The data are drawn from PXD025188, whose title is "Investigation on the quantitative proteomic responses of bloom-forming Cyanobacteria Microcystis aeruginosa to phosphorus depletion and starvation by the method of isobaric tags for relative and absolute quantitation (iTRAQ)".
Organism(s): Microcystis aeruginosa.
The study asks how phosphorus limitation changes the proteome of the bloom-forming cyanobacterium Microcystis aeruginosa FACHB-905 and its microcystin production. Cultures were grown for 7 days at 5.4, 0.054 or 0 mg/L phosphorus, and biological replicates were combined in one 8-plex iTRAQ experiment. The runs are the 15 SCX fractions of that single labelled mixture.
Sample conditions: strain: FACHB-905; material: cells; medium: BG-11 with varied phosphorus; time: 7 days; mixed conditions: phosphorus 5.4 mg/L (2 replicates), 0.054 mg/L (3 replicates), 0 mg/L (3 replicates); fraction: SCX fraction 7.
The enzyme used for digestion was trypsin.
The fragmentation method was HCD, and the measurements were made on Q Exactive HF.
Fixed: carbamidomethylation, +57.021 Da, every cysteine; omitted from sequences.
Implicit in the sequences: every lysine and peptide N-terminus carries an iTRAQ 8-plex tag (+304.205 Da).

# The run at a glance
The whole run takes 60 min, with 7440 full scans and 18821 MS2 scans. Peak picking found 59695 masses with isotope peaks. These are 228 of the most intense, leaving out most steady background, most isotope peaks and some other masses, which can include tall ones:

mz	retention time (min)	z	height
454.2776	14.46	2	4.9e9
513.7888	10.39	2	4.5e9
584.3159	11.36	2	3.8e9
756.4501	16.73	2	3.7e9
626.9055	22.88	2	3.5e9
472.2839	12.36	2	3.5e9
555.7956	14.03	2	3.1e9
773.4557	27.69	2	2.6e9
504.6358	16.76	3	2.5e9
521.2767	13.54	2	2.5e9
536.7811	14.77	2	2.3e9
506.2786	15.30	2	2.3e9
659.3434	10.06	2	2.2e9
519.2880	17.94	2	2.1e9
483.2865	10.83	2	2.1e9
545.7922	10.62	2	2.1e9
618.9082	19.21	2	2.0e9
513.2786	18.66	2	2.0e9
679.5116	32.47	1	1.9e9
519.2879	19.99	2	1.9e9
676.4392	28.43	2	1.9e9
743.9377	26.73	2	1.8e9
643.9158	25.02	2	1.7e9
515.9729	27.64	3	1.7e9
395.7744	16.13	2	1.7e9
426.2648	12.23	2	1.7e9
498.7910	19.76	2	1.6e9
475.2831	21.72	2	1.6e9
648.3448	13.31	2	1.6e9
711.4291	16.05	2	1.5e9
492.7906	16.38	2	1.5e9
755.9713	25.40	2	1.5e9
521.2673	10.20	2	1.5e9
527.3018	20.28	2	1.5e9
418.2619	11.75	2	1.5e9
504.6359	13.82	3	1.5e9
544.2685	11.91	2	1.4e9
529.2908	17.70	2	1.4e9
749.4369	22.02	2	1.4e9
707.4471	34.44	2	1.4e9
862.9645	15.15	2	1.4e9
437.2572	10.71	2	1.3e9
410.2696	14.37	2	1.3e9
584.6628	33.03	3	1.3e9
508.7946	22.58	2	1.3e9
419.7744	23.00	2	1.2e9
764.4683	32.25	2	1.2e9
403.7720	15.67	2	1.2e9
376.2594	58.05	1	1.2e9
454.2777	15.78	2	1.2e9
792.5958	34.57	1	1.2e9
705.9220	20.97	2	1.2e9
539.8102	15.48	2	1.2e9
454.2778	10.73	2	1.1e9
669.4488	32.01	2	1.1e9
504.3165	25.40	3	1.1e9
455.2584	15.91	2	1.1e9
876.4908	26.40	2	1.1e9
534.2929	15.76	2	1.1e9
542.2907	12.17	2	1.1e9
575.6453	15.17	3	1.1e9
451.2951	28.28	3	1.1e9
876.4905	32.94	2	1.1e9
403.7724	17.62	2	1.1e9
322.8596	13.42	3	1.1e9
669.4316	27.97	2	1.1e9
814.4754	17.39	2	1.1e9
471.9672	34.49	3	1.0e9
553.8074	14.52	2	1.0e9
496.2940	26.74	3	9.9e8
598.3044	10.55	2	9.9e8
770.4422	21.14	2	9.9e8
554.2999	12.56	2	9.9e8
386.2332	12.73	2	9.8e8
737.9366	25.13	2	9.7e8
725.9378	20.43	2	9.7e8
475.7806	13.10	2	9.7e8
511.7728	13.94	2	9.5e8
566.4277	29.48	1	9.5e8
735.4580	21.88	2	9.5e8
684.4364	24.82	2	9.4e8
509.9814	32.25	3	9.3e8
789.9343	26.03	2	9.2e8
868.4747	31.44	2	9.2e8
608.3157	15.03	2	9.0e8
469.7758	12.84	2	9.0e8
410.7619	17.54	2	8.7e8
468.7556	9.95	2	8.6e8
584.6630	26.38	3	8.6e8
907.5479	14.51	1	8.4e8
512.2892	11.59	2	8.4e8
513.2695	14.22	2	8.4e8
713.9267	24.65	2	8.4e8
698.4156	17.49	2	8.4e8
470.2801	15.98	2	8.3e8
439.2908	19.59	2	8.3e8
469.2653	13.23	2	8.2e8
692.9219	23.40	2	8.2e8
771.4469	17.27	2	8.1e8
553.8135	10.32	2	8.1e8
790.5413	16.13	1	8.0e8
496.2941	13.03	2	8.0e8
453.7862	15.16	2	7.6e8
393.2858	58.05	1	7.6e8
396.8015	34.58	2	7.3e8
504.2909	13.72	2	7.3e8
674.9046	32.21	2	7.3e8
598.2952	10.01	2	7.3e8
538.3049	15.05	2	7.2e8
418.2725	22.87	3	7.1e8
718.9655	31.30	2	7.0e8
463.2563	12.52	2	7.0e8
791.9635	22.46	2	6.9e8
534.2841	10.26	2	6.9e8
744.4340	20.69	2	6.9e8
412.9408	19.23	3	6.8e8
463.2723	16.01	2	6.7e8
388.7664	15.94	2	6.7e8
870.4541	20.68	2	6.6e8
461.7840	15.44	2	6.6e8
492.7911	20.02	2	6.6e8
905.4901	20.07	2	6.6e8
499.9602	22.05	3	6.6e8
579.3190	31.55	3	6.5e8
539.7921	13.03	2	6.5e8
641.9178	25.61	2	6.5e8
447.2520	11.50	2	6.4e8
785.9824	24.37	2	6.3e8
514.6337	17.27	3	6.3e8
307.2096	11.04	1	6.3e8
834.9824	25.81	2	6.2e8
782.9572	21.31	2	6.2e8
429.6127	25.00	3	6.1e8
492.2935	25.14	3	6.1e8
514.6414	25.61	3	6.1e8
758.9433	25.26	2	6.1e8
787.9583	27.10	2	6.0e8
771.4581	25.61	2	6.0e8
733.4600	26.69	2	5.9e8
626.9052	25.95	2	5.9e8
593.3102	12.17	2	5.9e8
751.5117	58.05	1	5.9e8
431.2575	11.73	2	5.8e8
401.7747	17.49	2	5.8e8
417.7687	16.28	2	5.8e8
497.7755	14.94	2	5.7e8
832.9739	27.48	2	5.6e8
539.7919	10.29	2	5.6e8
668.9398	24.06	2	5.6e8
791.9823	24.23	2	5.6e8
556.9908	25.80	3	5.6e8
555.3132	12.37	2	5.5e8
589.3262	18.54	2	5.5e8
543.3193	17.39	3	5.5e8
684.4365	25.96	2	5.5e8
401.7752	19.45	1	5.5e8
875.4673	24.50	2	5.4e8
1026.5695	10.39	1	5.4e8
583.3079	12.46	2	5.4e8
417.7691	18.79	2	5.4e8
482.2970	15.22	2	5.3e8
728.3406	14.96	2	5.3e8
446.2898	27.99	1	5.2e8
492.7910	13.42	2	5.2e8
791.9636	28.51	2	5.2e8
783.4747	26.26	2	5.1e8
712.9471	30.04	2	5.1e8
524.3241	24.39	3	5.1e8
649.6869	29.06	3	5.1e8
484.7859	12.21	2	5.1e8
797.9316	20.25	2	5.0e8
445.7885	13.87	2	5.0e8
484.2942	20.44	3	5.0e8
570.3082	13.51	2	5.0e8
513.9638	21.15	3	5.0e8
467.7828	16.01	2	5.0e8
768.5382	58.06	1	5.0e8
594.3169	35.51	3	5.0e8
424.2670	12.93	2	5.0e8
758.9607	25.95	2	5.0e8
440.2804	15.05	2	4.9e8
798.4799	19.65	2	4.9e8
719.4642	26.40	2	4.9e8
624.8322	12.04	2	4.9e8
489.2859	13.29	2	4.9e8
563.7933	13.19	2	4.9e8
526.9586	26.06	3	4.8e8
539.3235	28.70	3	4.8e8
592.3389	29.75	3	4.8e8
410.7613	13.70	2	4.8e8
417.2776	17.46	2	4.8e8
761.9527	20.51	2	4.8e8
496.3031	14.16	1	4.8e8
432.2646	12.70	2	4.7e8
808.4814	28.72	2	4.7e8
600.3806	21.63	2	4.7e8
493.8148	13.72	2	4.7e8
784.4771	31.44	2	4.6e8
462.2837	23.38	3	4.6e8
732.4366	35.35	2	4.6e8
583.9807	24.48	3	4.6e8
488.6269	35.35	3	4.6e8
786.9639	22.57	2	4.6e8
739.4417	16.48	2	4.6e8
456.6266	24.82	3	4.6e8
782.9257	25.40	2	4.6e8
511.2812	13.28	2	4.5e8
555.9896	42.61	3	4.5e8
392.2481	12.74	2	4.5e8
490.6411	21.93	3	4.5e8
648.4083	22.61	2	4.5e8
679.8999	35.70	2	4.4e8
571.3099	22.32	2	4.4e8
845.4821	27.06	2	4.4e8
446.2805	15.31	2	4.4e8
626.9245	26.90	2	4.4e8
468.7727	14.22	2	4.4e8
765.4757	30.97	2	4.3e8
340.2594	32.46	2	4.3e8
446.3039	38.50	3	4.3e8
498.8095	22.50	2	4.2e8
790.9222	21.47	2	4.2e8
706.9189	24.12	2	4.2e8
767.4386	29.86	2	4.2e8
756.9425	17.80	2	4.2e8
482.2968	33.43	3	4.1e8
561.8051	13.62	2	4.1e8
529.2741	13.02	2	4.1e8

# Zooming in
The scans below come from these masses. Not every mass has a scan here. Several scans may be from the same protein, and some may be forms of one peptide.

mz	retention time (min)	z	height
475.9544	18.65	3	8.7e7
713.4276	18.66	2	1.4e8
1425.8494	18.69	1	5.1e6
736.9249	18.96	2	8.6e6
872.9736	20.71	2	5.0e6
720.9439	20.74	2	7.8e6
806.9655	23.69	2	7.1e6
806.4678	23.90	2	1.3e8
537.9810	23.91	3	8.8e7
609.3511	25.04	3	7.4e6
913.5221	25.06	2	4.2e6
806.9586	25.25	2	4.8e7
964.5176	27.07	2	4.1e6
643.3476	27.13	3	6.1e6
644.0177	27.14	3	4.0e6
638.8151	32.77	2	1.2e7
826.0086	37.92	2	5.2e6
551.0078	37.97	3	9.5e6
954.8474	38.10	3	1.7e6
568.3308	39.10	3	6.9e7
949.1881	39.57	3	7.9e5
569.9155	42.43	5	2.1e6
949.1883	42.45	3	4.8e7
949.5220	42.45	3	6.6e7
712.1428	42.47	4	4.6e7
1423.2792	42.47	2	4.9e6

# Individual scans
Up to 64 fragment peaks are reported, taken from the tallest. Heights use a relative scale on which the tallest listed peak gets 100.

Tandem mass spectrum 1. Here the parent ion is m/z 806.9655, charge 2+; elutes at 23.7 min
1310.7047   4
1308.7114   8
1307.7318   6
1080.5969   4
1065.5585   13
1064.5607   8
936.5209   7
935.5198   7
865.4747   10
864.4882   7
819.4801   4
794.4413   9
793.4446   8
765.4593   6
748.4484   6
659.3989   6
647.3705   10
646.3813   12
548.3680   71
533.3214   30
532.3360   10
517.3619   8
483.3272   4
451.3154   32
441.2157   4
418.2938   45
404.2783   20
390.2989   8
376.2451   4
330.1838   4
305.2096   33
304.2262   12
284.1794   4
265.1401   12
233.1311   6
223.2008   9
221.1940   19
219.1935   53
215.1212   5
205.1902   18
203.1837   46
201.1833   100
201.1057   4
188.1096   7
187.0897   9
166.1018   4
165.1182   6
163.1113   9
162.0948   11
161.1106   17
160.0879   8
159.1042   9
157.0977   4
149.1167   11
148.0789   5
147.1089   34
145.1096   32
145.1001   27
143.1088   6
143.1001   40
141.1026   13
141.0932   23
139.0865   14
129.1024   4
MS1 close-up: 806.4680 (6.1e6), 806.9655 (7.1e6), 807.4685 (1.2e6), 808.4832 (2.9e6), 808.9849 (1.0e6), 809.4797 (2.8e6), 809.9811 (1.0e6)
Interpreted peaks:
- y1 +K, 451.3154
- y2 +P, 548.3680
- y4 +AE, 748.4484
- y5 +A, 819.4801
- y7 +NF, 1080.5969
- b1 +L, 418.2938
- b2 +N, 532.3360
- b3 +N, 646.3813
- b4 +F, 793.4446
- b5 +A, 864.4882
- b6 +A, 935.5198
- b7 +E, 1064.5607
- y3-18, 659.3989
- a1, 390.2989
- tag ion, 305.2096
- b4 iso1, 794.4413
- b6 iso1, 936.5209
- b7 iso1, 1065.5585
Hits:
1. LNNFAAEPK picked at isotope +1 (prob. 99%)
From: Ssl1498 family light-harvesting-like protein (MAE_24280, B0JH98)

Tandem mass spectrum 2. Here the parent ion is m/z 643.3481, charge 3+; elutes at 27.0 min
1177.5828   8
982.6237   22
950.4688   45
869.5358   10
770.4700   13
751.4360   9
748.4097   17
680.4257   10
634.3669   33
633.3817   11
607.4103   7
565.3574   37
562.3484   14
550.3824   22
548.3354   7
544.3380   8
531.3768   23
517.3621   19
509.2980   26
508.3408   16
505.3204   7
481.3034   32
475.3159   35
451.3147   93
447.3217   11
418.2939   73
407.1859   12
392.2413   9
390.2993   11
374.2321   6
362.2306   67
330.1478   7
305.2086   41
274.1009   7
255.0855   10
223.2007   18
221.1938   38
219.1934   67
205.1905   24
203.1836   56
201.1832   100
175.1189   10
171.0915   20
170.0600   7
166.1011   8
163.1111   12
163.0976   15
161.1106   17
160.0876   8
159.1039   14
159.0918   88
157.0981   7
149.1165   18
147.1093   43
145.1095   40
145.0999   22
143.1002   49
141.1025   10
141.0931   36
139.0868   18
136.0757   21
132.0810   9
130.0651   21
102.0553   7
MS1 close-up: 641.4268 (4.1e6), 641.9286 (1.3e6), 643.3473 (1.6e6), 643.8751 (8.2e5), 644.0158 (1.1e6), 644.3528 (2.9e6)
Interpreted peaks:
- y1 +K, 451.3147
- y2 +N, 565.3574
- y3 +W, 751.4360
- b1 +G, 362.2306
- b2 +I, 475.3159
- b3 +S, 562.3484
- b4 +A, 633.3817
- b5 +D, 748.4097
- b7 +SD, 950.4688
- b9 +LN, 1177.5828
- y2-17, 548.3354
- b3-18, 544.3380
- a2, 447.3217
- internal SAD, 274.1009
- Imm-W, 159.0918
- tag ion, 305.2086
Hits:
1. GISADSDLNWNK (prob. 99%)
From: Light-independent protochlorophyllide reductase subunit B (chlB, B0JGE2)

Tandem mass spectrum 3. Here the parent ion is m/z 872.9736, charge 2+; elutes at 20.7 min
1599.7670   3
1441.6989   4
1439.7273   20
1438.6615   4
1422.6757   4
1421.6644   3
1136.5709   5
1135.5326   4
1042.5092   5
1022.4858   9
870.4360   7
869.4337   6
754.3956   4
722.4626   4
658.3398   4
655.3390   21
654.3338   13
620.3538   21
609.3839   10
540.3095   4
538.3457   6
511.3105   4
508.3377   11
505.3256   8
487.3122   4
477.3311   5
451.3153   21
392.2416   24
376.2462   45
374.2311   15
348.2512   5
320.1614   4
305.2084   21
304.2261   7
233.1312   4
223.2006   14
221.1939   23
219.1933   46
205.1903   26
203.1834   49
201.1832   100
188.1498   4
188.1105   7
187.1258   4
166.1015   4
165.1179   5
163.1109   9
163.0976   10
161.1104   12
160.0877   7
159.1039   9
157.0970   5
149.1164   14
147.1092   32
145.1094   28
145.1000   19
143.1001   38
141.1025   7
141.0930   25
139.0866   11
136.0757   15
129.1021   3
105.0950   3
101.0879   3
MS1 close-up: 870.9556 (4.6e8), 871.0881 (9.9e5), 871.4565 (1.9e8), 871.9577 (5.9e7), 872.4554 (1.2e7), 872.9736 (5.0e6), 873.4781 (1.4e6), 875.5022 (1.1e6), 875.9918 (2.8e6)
Interpreted peaks:
- y1 +K, 451.3153
- y2 +G, 508.3377
- y3 +T, 609.3839
- y4 +L, 722.4626
- b1 +S, 392.2416
- b2 +I, 505.3256
- b3 +D, 620.3538
- b6 +CQN, 1022.4858
- b2-18, 487.3122
- a2, 477.3311
- tag ion, 305.2084
Hits:
1. SIDCQNLTGK picked at isotope +1 (prob. 90%)
From: Light-independent protochlorophyllide reductase subunit B (chlB, B0JGE2)

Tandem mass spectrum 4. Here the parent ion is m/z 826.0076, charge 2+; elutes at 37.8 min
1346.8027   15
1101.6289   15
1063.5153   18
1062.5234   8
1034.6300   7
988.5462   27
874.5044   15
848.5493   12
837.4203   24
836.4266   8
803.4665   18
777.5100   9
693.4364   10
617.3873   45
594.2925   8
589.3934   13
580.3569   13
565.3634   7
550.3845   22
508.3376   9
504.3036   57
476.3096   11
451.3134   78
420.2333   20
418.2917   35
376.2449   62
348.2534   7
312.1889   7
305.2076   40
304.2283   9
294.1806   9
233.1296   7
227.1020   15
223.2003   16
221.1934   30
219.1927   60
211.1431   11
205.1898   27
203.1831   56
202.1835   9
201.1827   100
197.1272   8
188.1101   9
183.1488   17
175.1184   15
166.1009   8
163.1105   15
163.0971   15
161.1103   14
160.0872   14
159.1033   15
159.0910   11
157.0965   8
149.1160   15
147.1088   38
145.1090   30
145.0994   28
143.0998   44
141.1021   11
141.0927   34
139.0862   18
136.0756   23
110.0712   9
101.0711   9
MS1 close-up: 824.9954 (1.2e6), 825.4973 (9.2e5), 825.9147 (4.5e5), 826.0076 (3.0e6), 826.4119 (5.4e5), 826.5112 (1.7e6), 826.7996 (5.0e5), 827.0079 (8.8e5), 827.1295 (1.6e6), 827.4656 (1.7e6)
Interpreted peaks:
- y1 +K, 451.3134
- y2 +V, 550.3845
- y4 +NI, 777.5100
- y5 +A, 848.5493
- y6 +W, 1034.6300
- b1 +A, 376.2449
- b2 +Q, 504.3036
- b3 +L, 617.3873
- b4 +W, 803.4665
- b5 +A, 874.5044
- b6 +N, 988.5462
- b7 +I, 1101.6289
- a1, 348.2534
- a2, 476.3096
- a3, 589.3934
- Imm-Q, 101.0711
- Imm-W, 159.0910
Hits:
1. AQLWANIVK (prob. 99%)
From: Fumarate hydratase class II (fumC, B0JQ53)

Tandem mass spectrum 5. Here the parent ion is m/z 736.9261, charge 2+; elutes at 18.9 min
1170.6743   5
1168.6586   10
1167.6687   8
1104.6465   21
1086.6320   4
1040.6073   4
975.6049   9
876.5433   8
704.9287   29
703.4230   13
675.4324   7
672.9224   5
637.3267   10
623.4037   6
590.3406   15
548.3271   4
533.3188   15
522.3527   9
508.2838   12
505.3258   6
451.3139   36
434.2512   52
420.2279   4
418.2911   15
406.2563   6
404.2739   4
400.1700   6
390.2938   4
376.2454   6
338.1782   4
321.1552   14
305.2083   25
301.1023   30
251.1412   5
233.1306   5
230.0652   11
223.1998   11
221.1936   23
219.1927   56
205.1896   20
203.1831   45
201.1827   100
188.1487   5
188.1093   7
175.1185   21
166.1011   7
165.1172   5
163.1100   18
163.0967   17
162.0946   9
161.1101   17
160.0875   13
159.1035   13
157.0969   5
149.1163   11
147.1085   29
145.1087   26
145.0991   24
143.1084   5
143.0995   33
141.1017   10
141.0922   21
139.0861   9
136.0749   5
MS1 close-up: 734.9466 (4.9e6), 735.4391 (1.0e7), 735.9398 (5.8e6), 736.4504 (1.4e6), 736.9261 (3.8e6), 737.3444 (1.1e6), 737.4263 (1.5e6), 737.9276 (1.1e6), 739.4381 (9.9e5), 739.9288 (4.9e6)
Interpreted peaks:
- y1 +K, 451.3139
- y2 +A, 522.3527
- y3 +T, 623.4037
- b1 +E, 434.2512
- b2 +V, 533.3188
- b3 +G, 590.3406
- b4 +L, 703.4230
- y6-64, 876.5433
- y7-64, 975.6049
- a1, 406.2563
- a2, 505.3258
- a4, 675.4324
- prec-64^2, 704.9287
- tag ion, 305.2083
Hits:
1. EVGLM[+15.9949]TAK (prob. 90%)
From: Light-independent protochlorophyllide reductase subunit B (chlB, B0JGE2)

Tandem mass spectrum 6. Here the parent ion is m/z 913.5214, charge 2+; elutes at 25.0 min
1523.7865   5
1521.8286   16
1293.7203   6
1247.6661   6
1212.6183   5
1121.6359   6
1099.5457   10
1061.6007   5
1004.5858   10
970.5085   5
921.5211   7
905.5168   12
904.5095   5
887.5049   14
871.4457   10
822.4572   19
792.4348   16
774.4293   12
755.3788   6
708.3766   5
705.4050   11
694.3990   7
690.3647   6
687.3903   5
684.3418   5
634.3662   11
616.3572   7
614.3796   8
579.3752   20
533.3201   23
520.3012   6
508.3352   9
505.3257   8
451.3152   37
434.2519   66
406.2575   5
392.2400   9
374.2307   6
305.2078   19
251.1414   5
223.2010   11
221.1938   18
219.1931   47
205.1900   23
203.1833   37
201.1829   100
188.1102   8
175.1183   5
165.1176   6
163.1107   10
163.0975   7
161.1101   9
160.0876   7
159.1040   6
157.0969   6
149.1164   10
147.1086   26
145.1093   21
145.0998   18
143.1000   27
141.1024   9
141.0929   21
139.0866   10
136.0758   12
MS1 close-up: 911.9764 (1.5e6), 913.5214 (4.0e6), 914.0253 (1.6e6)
Interpreted peaks:
- y1 +K, 451.3152
- y2 +G, 508.3352
- y3 +A, 579.3752
- y4 +D, 694.3990
- y6 +GA, 822.4572
- y7 +V, 921.5211
- y9 +SL, 1121.6359
- y11 +TA, 1293.7203
- b1 +E, 434.2519
- b2 +V, 533.3201
- b3 +T, 634.3662
- b4 +A, 705.4050
- b5 +S, 792.4348
- b6 +L, 905.5168
- b7 +V, 1004.5858
- b8 +G, 1061.6007
- b10 +AD, 1247.6661
- b3-18, 616.3572
- b4-18, 687.3903
- b5-18, 774.4293
- b6-18, 887.5049
- a1, 406.2575
- a2, 505.3257
- prec-18^2, 904.5095
- tag ion, 305.2078
Hits:
1. EVTASLVGADAGK (prob. 99%)
From: Allophycocyanin beta subunit (apcB, B0JRU8)

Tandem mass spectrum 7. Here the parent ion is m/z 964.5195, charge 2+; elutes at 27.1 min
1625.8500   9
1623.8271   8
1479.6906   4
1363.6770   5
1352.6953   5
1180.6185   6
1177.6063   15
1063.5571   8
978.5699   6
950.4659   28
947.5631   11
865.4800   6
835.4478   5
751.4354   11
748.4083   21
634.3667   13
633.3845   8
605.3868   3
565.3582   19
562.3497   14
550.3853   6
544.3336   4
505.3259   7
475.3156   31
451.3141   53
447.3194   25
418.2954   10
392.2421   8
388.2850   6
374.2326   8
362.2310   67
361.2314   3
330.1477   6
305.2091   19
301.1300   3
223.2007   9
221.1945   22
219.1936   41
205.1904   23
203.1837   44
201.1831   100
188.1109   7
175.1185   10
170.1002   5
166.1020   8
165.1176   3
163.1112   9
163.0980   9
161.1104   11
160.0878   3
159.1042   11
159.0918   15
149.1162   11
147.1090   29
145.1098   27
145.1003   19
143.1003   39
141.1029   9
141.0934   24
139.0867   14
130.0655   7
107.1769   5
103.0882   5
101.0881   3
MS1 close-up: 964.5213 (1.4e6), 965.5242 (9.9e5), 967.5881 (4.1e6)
The same neutral mass as scan 2, at another charge and at about the same time. Recurring here: scan 2's b3, b4, b5, b7, b9, y1, y2 and y3.
Interpreted peaks:
- y1 +K, 451.3141
- y2 +N, 565.3582
- y3 +W, 751.4354
- y4 +N, 865.4800
- y5 +L, 978.5699
- y7 +SD, 1180.6185
- b1 +G, 362.2310
- b2 +I, 475.3156
- b3 +S, 562.3497
- b4 +A, 633.3845
- b5 +D, 748.4083
- b6 +S, 835.4478
- b7 +D, 950.4659
- b8 +L, 1063.5571
- b9 +N, 1177.6063
- b10 +W, 1363.6770
- b3-18, 544.3336
- a2, 447.3194
- a4, 605.3868
- Imm-W, 159.0918
- tag ion, 305.2091
Hits:
1. GISADSDLNWNK (prob. 99%)
From: Light-independent protochlorophyllide reductase subunit B (chlB, B0JGE2)

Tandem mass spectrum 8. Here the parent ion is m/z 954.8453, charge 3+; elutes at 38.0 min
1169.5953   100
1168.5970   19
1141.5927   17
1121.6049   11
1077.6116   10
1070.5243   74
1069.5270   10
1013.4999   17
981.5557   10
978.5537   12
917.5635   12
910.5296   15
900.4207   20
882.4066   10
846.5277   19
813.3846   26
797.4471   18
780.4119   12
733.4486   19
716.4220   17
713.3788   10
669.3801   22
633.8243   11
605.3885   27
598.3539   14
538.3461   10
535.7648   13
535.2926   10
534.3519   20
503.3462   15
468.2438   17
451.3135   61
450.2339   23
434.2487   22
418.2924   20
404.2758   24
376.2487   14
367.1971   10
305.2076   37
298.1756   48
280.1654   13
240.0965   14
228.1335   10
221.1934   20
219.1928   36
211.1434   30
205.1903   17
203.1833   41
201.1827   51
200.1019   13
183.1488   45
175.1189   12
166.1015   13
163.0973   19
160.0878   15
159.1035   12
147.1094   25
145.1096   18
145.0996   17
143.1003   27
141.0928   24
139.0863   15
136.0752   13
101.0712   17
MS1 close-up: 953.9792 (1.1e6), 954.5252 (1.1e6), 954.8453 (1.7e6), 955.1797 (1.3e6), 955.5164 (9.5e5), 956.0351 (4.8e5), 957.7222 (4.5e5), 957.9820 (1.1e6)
Interpreted peaks:
- y1 +K, 451.3135
- y2 +M[+15.9949], 598.3539
- y3 +A, 669.3801
- y4 +Q, 797.4471
- y5 +I, 910.5296
- y6 +A, 981.5557
- b1 +E, 434.2487
- b2 +T, 535.2926
- b4 +YN[+0.9840], 813.3846
- b5 +S, 900.4207
- b6 +L, 1013.4999
- b7 +G, 1070.5243
- b8 +V, 1169.5953
- y2-64, 534.3519
- y3-64, 605.3885
- y4-64, 733.4486
- y4-17, 780.4119
- y5-64, 846.5277
- y6-64, 917.5635
- b5-18, 882.4066
- a8, 1141.5927
- internal PIS-18, 280.1654
- internal PIS, 298.1756
- Imm-Q, 101.0712
- Imm-Y, 136.0752
- tag ion, 305.2076
Hits:
1. ETYN[+0.9840]SLGVPISSTVQAIQAM[+15.9949]K (prob. 98%)
From: Allophycocyanin beta subunit (apcB, B0JRU8)

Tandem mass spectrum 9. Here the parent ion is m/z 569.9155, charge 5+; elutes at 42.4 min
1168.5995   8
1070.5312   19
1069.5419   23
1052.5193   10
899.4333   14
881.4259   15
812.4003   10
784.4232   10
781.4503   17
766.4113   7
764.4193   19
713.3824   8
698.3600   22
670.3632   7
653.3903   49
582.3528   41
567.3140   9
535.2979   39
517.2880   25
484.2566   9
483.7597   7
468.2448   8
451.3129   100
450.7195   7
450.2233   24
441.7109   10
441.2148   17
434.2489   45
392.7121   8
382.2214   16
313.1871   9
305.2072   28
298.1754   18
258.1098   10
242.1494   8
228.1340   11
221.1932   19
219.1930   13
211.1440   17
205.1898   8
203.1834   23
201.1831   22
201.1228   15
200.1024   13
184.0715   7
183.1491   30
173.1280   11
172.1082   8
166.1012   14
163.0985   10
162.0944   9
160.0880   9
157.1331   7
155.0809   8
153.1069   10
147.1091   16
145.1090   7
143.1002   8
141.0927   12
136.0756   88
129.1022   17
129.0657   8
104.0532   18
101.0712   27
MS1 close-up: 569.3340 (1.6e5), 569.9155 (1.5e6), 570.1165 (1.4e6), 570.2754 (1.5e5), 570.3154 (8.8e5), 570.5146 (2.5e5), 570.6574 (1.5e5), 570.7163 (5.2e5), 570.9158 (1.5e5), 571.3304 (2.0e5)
Compared with scan 8, this peptide measures about 16.97 Da lighter. Recurring here: scan 8's b1, b2 and y1.
Interpreted peaks:
- y1 +K, 451.3129
- y2 +M, 582.3528
- y3 +A, 653.3903
- y4 +Q, 781.4503
- b1 +E, 434.2489
- b2 +T, 535.2979
- b3 +Y, 698.3600
- b4 +N, 812.4003
- b5 +S, 899.4333
- b7 +LG, 1069.5419
- b8 +V, 1168.5995
- y4-17, 764.4193
- b2-18, 517.2880
- b5-18, 881.4259
- b7-17, 1052.5193
- a3, 670.3632
- internal QA-28, 172.1082
- internal SL-28, 173.1280
- internal PI-28, 183.1491
- internal QA, 200.1024
- internal SL, 201.1228
- internal PI, 211.1440
- internal VQ, 228.1340
- internal IQ, 242.1494
- internal PIS, 298.1754
- Imm-Q, 101.0712
- Imm-M, 104.0532
- Imm-Y, 136.0756
- tag ion, 305.2072
Hits:
1. ETYNSLGVPISSTVQAIQAMK (prob. 99%)
From: Allophycocyanin beta subunit (apcB, B0JRU8)

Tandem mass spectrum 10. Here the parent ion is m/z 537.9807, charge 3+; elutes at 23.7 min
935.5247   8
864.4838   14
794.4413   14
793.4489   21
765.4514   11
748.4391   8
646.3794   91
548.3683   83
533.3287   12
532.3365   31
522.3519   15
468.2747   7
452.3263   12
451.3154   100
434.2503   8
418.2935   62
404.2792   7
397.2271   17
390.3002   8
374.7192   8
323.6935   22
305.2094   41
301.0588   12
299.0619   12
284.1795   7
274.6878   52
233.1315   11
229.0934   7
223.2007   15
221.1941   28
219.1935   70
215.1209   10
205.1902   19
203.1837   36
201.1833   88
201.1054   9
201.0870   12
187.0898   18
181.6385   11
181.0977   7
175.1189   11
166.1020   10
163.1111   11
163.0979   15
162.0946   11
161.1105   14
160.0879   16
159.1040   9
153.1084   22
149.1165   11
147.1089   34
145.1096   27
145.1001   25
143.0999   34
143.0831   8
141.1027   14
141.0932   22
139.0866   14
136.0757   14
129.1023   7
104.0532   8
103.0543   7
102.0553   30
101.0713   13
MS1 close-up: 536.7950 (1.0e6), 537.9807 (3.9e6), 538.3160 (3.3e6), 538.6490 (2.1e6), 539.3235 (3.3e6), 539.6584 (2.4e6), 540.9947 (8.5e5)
Interpreted peaks:
- y1 +K, 451.3154
- y2 +P, 548.3683
- y2^2, 274.6878
- b1 +L, 418.2935
- b2 +N, 532.3365
- b3 +N, 646.3794
- b4 +F, 793.4489
- b5 +A, 864.4838
- b6 +A, 935.5247
- a1, 390.3002
- a4, 765.4514
- Imm-E, 102.0553
- tag ion, 305.2094
Hits:
1. LNNFAAEPK (prob. 99%)
From: Ssl1498 family light-harvesting-like protein (MAE_24280, B0JH98)

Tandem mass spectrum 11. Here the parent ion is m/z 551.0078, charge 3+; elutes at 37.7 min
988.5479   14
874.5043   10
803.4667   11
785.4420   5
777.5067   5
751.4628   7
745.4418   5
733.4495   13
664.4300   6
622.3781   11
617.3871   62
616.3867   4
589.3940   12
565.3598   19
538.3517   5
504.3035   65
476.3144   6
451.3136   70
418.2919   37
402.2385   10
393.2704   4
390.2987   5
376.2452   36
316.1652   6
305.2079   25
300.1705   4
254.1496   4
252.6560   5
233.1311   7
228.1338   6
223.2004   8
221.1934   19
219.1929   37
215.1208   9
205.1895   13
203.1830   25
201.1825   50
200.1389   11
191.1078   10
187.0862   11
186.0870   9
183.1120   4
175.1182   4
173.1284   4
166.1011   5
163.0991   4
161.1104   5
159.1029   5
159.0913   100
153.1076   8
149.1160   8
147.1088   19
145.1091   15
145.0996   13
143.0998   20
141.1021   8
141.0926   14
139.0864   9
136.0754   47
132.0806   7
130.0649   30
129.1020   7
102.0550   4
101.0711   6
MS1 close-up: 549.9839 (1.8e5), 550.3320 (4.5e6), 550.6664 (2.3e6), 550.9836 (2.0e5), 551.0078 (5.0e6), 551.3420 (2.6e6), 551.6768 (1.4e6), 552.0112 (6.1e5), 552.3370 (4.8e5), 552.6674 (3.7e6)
The same neutral mass as scan 4, at another charge and at about the same time. Shared peaks include that scan's b1, b2, b3, b4, b5, b6, y1 and y4.
Interpreted peaks:
- y1 +K, 451.3136
- y4 +NIV, 777.5067
- b1 +A, 376.2452
- b2 +Q, 504.3035
- b3 +L, 617.3871
- b4 +W, 803.4667
- b5 +A, 874.5043
- b6 +N, 988.5479
- a2, 476.3144
- a3, 589.3940
- Imm-Q, 101.0711
- Imm-W, 159.0913
- tag ion, 305.2079
Hits:
1. AQLWANIVK (prob. 99%)
From: Fumarate hydratase class II (fumC, B0JQ53)

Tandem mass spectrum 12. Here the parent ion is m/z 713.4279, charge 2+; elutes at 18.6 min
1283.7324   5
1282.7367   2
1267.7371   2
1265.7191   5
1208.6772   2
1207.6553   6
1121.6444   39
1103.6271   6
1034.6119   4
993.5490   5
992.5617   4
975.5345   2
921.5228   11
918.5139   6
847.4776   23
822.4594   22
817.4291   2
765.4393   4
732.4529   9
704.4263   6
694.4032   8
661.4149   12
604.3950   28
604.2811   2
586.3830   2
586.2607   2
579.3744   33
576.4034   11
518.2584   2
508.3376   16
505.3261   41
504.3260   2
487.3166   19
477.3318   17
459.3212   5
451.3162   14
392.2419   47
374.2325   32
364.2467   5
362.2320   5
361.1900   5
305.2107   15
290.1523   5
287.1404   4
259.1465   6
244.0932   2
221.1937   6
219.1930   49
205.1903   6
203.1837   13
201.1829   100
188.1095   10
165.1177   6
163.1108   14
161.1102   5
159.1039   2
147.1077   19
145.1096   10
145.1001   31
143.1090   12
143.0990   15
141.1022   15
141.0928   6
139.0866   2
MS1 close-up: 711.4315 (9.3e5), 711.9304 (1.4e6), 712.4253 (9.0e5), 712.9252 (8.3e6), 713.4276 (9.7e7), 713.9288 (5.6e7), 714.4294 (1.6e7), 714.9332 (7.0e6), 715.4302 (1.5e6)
Against scan 6, the neutral mass is about 400.19 Da lighter. Shared peaks include scan 6's y1, y2, y3, y4, y6 and y7. Shifted by that mass: that scan's b5 to 392.2419 (b1 here), b6 to 505.3261 (b2 here), b7 to 604.3950 (b3 here), b8 to 661.4149 (b4 here), b10 to 847.4776 (b6 here).
Interpreted peaks:
- y1 +K, 451.3162
- y2 +G, 508.3376
- y3 +A, 579.3744
- y4 +D, 694.4032
- y5 +A, 765.4393
- y6 +G, 822.4594
- y7 +V, 921.5228
- y8 +L, 1034.6119
- b1 +S, 392.2419
- b2 +L, 505.3261
- b3 +V, 604.3950
- b4 +G, 661.4149
- b5 +A, 732.4529
- b6 +D, 847.4776
- b7 +A, 918.5139
- b8 +G, 975.5345
- b2-18, 487.3166
- b3-18, 586.3830
- a1, 364.2467
- a2, 477.3318
- a3, 576.4034
- prec-18^2, 704.4263
- internal GAD, 244.0932
- tag ion, 305.2107
Hits:
1. SLVGADAGK (prob. 99%)
From: Allophycocyanin beta subunit (apcB, B0JRU8)

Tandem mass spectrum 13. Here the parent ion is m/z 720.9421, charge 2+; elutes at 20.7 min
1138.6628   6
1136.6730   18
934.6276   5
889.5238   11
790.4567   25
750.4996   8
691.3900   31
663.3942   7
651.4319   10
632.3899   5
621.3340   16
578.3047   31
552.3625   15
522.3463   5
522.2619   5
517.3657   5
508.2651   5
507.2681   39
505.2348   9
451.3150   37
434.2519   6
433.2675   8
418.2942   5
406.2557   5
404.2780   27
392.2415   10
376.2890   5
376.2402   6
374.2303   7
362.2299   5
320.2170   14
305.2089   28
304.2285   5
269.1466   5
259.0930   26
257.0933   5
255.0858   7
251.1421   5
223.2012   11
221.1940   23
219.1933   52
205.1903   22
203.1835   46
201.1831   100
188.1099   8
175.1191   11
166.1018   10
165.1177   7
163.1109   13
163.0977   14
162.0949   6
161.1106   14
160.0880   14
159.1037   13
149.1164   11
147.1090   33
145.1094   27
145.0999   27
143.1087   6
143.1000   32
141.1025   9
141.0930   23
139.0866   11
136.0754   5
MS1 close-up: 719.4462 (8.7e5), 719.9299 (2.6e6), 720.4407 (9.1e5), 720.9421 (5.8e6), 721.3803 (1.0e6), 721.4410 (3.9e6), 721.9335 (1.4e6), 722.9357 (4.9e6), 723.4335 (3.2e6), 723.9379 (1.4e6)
Interpreted peaks:
- y1 +K, 451.3150
- y2 +T, 552.3625
- y3 +V, 651.4319
- y4 +V, 750.4996
- b1 +S, 392.2415
- b2 +N[+0.9840], 507.2681
- b3 +A, 578.3047
- b4 +I, 691.3900
- b5 +V, 790.4567
- b6 +V, 889.5238
- a4, 663.3942
- tag ion, 305.2089
Hits:
1. SN[+0.9840]AIVVTK (prob. 99%)
From: Bifunctional purine biosynthesis protein PurH (purH, B0JL55)

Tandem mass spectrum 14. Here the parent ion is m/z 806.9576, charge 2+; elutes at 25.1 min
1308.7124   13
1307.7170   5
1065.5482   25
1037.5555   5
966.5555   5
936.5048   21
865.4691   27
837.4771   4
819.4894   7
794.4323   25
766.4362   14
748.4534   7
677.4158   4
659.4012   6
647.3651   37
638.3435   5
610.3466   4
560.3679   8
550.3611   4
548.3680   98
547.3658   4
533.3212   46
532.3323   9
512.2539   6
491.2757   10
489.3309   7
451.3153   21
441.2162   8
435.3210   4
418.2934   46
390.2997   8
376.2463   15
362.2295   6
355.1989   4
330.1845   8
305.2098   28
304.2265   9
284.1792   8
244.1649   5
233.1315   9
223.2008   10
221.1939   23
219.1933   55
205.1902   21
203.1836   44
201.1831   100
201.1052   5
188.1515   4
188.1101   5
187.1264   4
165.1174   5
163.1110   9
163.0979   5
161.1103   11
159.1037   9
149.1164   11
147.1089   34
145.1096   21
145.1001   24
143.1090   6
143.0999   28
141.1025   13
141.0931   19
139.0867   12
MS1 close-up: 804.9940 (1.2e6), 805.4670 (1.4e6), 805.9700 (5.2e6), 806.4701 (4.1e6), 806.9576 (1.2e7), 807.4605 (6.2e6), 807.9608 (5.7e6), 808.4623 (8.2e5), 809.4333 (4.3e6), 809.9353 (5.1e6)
Against scan 10, this peptide measures about 0.98 Da heavier. Recurring here: that scan's b1, y1 and y2. Moved by the same mass: scan 10's b2 to 533.3212, b3 to 647.3651, b4 to 794.4323, b5 to 865.4691, b6 to 936.5048.
Interpreted peaks:
- y1 +K, 451.3153
- y2 +P, 548.3680
- y3 +E, 677.4158
- y4 +A, 748.4534
- y5 +A, 819.4894
- y6 +F, 966.5555
- b1 +L, 418.2934
- b2 +N[+0.9840], 533.3212
- b3 +N, 647.3651
- b4 +F, 794.4323
- b5 +A, 865.4691
- b6 +A, 936.5048
- b7 +E, 1065.5482
- y3-18, 659.4012
- a1, 390.2997
- a4, 766.4362
- a5, 837.4771
- a7, 1037.5555
- tag ion, 305.2098
Hits:
1. LN[+0.9840]NFAAEPK (prob. 85%)
2. LNN[+0.9840]FAAEPK (prob. 15%)
From: Ssl1498 family light-harvesting-like protein (MAE_24280, B0JH98)

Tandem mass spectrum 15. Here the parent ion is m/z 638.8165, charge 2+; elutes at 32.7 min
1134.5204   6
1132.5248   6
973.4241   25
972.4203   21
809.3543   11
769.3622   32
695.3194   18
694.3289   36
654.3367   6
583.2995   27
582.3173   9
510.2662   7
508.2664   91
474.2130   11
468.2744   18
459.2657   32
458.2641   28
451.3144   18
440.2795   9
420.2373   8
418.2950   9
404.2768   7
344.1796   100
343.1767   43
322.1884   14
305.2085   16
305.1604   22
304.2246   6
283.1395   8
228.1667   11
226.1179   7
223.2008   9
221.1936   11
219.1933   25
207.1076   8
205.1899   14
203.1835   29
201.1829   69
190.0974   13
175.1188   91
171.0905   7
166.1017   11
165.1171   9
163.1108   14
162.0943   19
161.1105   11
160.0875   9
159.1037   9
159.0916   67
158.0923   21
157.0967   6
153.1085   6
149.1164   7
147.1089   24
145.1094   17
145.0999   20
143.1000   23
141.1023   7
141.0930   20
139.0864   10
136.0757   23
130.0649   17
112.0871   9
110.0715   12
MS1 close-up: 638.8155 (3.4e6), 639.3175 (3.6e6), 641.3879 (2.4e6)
Interpreted peaks:
- y1 +R, 175.1188
- y2 +F, 322.1884
- y3 +W, 508.2664
- y5 +AD, 694.3289
- y6 +D, 809.3543
- b1 +Y, 468.2744
- b2 +D, 583.2995
- b3 +A, 654.3367
- b4 +D, 769.3622
- y1-17, 158.0923
- y2-17, 305.1604
- a1, 440.2795
- Imm-R-17, 112.0871
- Imm-Y, 136.0757
- Imm-W, 159.0916
Hits:
1. YDADWFR (prob. 98%)
From: Light-independent protochlorophyllide reductase subunit B (chlB, B0JGE2)

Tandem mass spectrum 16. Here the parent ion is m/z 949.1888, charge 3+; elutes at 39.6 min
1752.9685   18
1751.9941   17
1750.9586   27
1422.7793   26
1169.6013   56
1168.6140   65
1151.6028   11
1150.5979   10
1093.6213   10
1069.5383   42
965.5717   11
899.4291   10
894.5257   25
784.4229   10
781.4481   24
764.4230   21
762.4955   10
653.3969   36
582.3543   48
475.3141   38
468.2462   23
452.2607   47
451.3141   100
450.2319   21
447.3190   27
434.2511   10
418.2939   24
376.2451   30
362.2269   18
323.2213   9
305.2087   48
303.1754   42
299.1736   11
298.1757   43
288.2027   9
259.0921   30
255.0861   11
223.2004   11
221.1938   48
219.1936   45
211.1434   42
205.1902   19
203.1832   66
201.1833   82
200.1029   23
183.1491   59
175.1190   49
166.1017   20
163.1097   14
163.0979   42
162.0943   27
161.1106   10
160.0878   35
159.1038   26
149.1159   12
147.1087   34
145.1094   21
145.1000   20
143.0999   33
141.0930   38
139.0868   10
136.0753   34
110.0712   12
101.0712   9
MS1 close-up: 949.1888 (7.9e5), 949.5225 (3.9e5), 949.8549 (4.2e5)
Same neutral mass as scan 9, in a different charge state, but 3 min earlier. Shared peaks include scan 9's b1, b5, b7, b8, y1, y2, y3 and y4.
Interpreted peaks:
- y1 +K, 451.3141
- y2 +M, 582.3543
- y3 +A, 653.3969
- y4 +Q, 781.4481
- y5 +I, 894.5257
- y6 +A, 965.5717
- y7 +Q, 1093.6213
- b1 +E, 434.2511
- b5, 899.4291
- b7 +LG, 1069.5383
- b8 +V, 1168.6140
- y4-17, 764.4230
- b8-18, 1150.5979
- b8-17, 1151.6028
- internal PIS, 298.1757
- Imm-Q, 101.0712
- Imm-Y, 136.0753
- tag ion, 305.2087
Hits:
1. ETYNSLGVPISSTVQAIQAMK (prob. 99%)
From: Allophycocyanin beta subunit (apcB, B0JRU8)

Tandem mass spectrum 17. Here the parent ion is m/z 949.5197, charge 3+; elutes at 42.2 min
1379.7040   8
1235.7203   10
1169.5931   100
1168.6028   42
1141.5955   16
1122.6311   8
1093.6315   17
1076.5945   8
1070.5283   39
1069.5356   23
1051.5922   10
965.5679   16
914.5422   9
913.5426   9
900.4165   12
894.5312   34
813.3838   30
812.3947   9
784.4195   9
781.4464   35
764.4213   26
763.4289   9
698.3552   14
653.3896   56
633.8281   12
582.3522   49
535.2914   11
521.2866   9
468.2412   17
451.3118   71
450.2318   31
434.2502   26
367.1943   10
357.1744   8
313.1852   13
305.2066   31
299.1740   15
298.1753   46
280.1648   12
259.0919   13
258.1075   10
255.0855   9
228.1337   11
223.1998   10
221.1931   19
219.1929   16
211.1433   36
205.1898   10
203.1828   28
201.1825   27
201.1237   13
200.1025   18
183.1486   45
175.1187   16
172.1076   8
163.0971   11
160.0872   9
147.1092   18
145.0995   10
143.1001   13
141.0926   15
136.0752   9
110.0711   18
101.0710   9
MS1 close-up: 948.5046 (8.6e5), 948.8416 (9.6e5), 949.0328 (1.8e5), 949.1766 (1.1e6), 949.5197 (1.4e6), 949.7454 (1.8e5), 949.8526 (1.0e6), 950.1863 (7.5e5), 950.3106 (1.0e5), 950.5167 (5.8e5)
Relative to scan 16, the neutral mass is about 0.99 Da heavier. The peaks in common include that scan's b1, y1, y2, y3, y4, y5, y6 and y7. Moved by the same mass: scan 16's b5 to 900.4165, b7 to 1070.5283, b8 to 1169.5931.
Interpreted peaks:
- y1 +K, 451.3118
- y2 +M, 582.3522
- y3 +A, 653.3896
- y4 +Q, 781.4464
- y5 +I, 894.5312
- y6 +A, 965.5679
- y7 +Q, 1093.6315
- b1 +E, 434.2502
- b2 +T, 535.2914
- b3 +Y, 698.3552
- b4 +N[+0.9840], 813.3838
- b5 +S, 900.4165
- b7 +LG, 1070.5283
- b8 +V, 1169.5931
- y4-17, 764.4213
- y7-17, 1076.5945
- a8, 1141.5955
- internal QA-28, 172.1076
- internal PI-28, 183.1486
- internal QA, 200.1025
- internal PI, 211.1433
- internal VQ, 228.1337
- internal PIS-18, 280.1648
- internal PIS, 298.1753
- internal QAI, 313.1852
- Imm-Q, 101.0710
- Imm-Y, 136.0752
Hits:
1. ETYN[+0.9840]SLGVPISSTVQAIQAMK (prob. 98%)
From: Allophycocyanin beta subunit (apcB, B0JRU8)

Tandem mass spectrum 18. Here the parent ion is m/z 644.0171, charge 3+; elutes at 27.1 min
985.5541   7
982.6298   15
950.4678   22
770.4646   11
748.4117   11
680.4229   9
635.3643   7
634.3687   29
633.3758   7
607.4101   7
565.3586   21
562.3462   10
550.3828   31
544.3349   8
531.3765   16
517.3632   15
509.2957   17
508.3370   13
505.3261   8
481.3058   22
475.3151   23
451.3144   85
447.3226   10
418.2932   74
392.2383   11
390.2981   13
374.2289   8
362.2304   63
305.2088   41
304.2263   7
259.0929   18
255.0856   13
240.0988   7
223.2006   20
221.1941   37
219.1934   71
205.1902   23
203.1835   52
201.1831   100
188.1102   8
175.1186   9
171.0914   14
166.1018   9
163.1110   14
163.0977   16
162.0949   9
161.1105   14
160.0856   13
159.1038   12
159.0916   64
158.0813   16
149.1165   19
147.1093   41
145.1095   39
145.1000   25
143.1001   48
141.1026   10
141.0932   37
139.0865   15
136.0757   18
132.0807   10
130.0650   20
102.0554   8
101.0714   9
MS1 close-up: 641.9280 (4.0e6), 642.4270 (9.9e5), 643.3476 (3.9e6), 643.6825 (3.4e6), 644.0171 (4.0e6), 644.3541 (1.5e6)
Interpreted peaks:
- y1 +K, 451.3144
- y2 +N, 565.3586
- b1 +G, 362.2304
- b2 +I, 475.3151
- b3 +S, 562.3462
- b4 +A, 633.3758
- b5 +D, 748.4117
- b7 +SD, 950.4678
- b3-18, 544.3349
- a2, 447.3226
- Imm-W, 159.0916
- tag ion, 305.2088
Hits:
1. GISADSDLNWNK picked at isotope +2 (prob. 98%)
From: Light-independent protochlorophyllide reductase subunit B (chlB, B0JGE2)

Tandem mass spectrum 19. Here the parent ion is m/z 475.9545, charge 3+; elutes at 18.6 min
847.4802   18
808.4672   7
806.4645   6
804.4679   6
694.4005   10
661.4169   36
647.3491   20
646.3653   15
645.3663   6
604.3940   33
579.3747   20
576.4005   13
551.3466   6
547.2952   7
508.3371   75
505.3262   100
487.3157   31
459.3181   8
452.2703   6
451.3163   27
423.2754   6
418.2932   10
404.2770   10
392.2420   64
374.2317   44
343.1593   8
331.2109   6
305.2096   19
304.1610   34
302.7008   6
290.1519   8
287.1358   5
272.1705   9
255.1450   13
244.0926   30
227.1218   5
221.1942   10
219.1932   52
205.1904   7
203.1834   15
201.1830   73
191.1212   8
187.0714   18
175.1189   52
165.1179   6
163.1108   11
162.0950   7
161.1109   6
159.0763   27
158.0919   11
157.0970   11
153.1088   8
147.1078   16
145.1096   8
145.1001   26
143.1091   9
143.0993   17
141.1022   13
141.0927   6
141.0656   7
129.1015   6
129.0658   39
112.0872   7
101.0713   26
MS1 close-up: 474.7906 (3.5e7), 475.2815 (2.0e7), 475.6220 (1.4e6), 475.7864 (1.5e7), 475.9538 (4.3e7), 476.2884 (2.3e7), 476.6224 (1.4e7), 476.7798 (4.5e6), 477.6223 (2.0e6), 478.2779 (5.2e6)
Same neutral mass as scan 12, in a different charge state and at about the same time. Recurring here: that scan's b2, b3, b4, b6, y1, y2, y3 and y4.
Interpreted peaks:
- y1 +K, 451.3163
- y2 +G, 508.3371
- y3 +A, 579.3747
- y4 +D, 694.4005
- b1 +S, 392.2420
- b2 +L, 505.3262
- b3 +V, 604.3940
- b4 +G, 661.4169
- b6 +AD, 847.4802
- b2-18, 487.3157
- a3, 576.4005
- internal GAD, 244.0926
- internal VGAD, 343.1593
- tag ion, 305.2096
Hits:
1. SLVGADAGK (prob. 99%)
From: Allophycocyanin beta subunit (apcB, B0JRU8)

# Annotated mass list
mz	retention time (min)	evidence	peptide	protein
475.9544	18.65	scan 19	SLVGADAGK	apcB
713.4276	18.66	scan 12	SLVGADAGK	apcB
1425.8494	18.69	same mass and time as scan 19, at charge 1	SLVGADAGK	apcB
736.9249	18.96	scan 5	EVGLM[+15.9949]TAK	chlB
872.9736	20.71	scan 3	SIDCQNLTGK picked at isotope +1	chlB
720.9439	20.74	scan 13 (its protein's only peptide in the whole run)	SN[+0.9840]AIVVTK	purH (rests on one peptide)
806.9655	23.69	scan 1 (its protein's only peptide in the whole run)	LNNFAAEPK picked at isotope +1	Ssl1498 family light-harvesting-like protein (B0JH98) (rests on one peptide)
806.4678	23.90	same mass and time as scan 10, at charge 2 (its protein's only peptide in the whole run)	LNNFAAEPK	Ssl1498 family light-harvesting-like protein (B0JH98) (rests on one peptide)
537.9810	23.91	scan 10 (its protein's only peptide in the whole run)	LNNFAAEPK	Ssl1498 family light-harvesting-like protein (B0JH98) (rests on one peptide)
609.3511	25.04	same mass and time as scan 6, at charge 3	EVTASLVGADAGK	apcB
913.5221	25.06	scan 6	EVTASLVGADAGK	apcB
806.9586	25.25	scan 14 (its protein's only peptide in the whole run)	LN[+0.9840]NFAAEPK (site uncertain)	Ssl1498 family light-harvesting-like protein (B0JH98) (rests on one peptide)
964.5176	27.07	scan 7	GISADSDLNWNK	chlB
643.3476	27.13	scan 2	GISADSDLNWNK	chlB
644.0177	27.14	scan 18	GISADSDLNWNK picked at isotope +2	chlB
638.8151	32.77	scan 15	YDADWFR	chlB
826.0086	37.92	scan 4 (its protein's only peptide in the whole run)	AQLWANIVK	fumC (rests on one peptide)
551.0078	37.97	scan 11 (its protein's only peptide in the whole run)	AQLWANIVK	fumC (rests on one peptide)
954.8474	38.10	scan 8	ETYN[+0.9840]SLGVPISSTVQAIQAM[+15.9949]K	apcB
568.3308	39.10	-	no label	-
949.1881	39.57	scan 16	ETYNSLGVPISSTVQAIQAMK	apcB
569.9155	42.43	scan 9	ETYNSLGVPISSTVQAIQAMK	apcB
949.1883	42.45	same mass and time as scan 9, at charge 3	ETYNSLGVPISSTVQAIQAMK	apcB
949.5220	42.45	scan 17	ETYN[+0.9840]SLGVPISSTVQAIQAMK	apcB
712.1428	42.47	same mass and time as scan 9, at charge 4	ETYNSLGVPISSTVQAIQAMK	apcB
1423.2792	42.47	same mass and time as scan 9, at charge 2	ETYNSLGVPISSTVQAIQAMK	apcB

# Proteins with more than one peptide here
- Scans 2, 3, 5, 7, 15 and 18: 4 peptides of Light-independent protochlorophyllide reductase subunit B (chlB, B0JGE2). These scans cover residues 224-231, 292-301, 336-342 and 450-461 of its 508 residues.
- Scans 6, 8, 9, 12, 16, 17 and 19: 3 peptides of Allophycocyanin beta subunit (apcB, B0JRU8). These scans cover residues 114-147 of its 161 residues.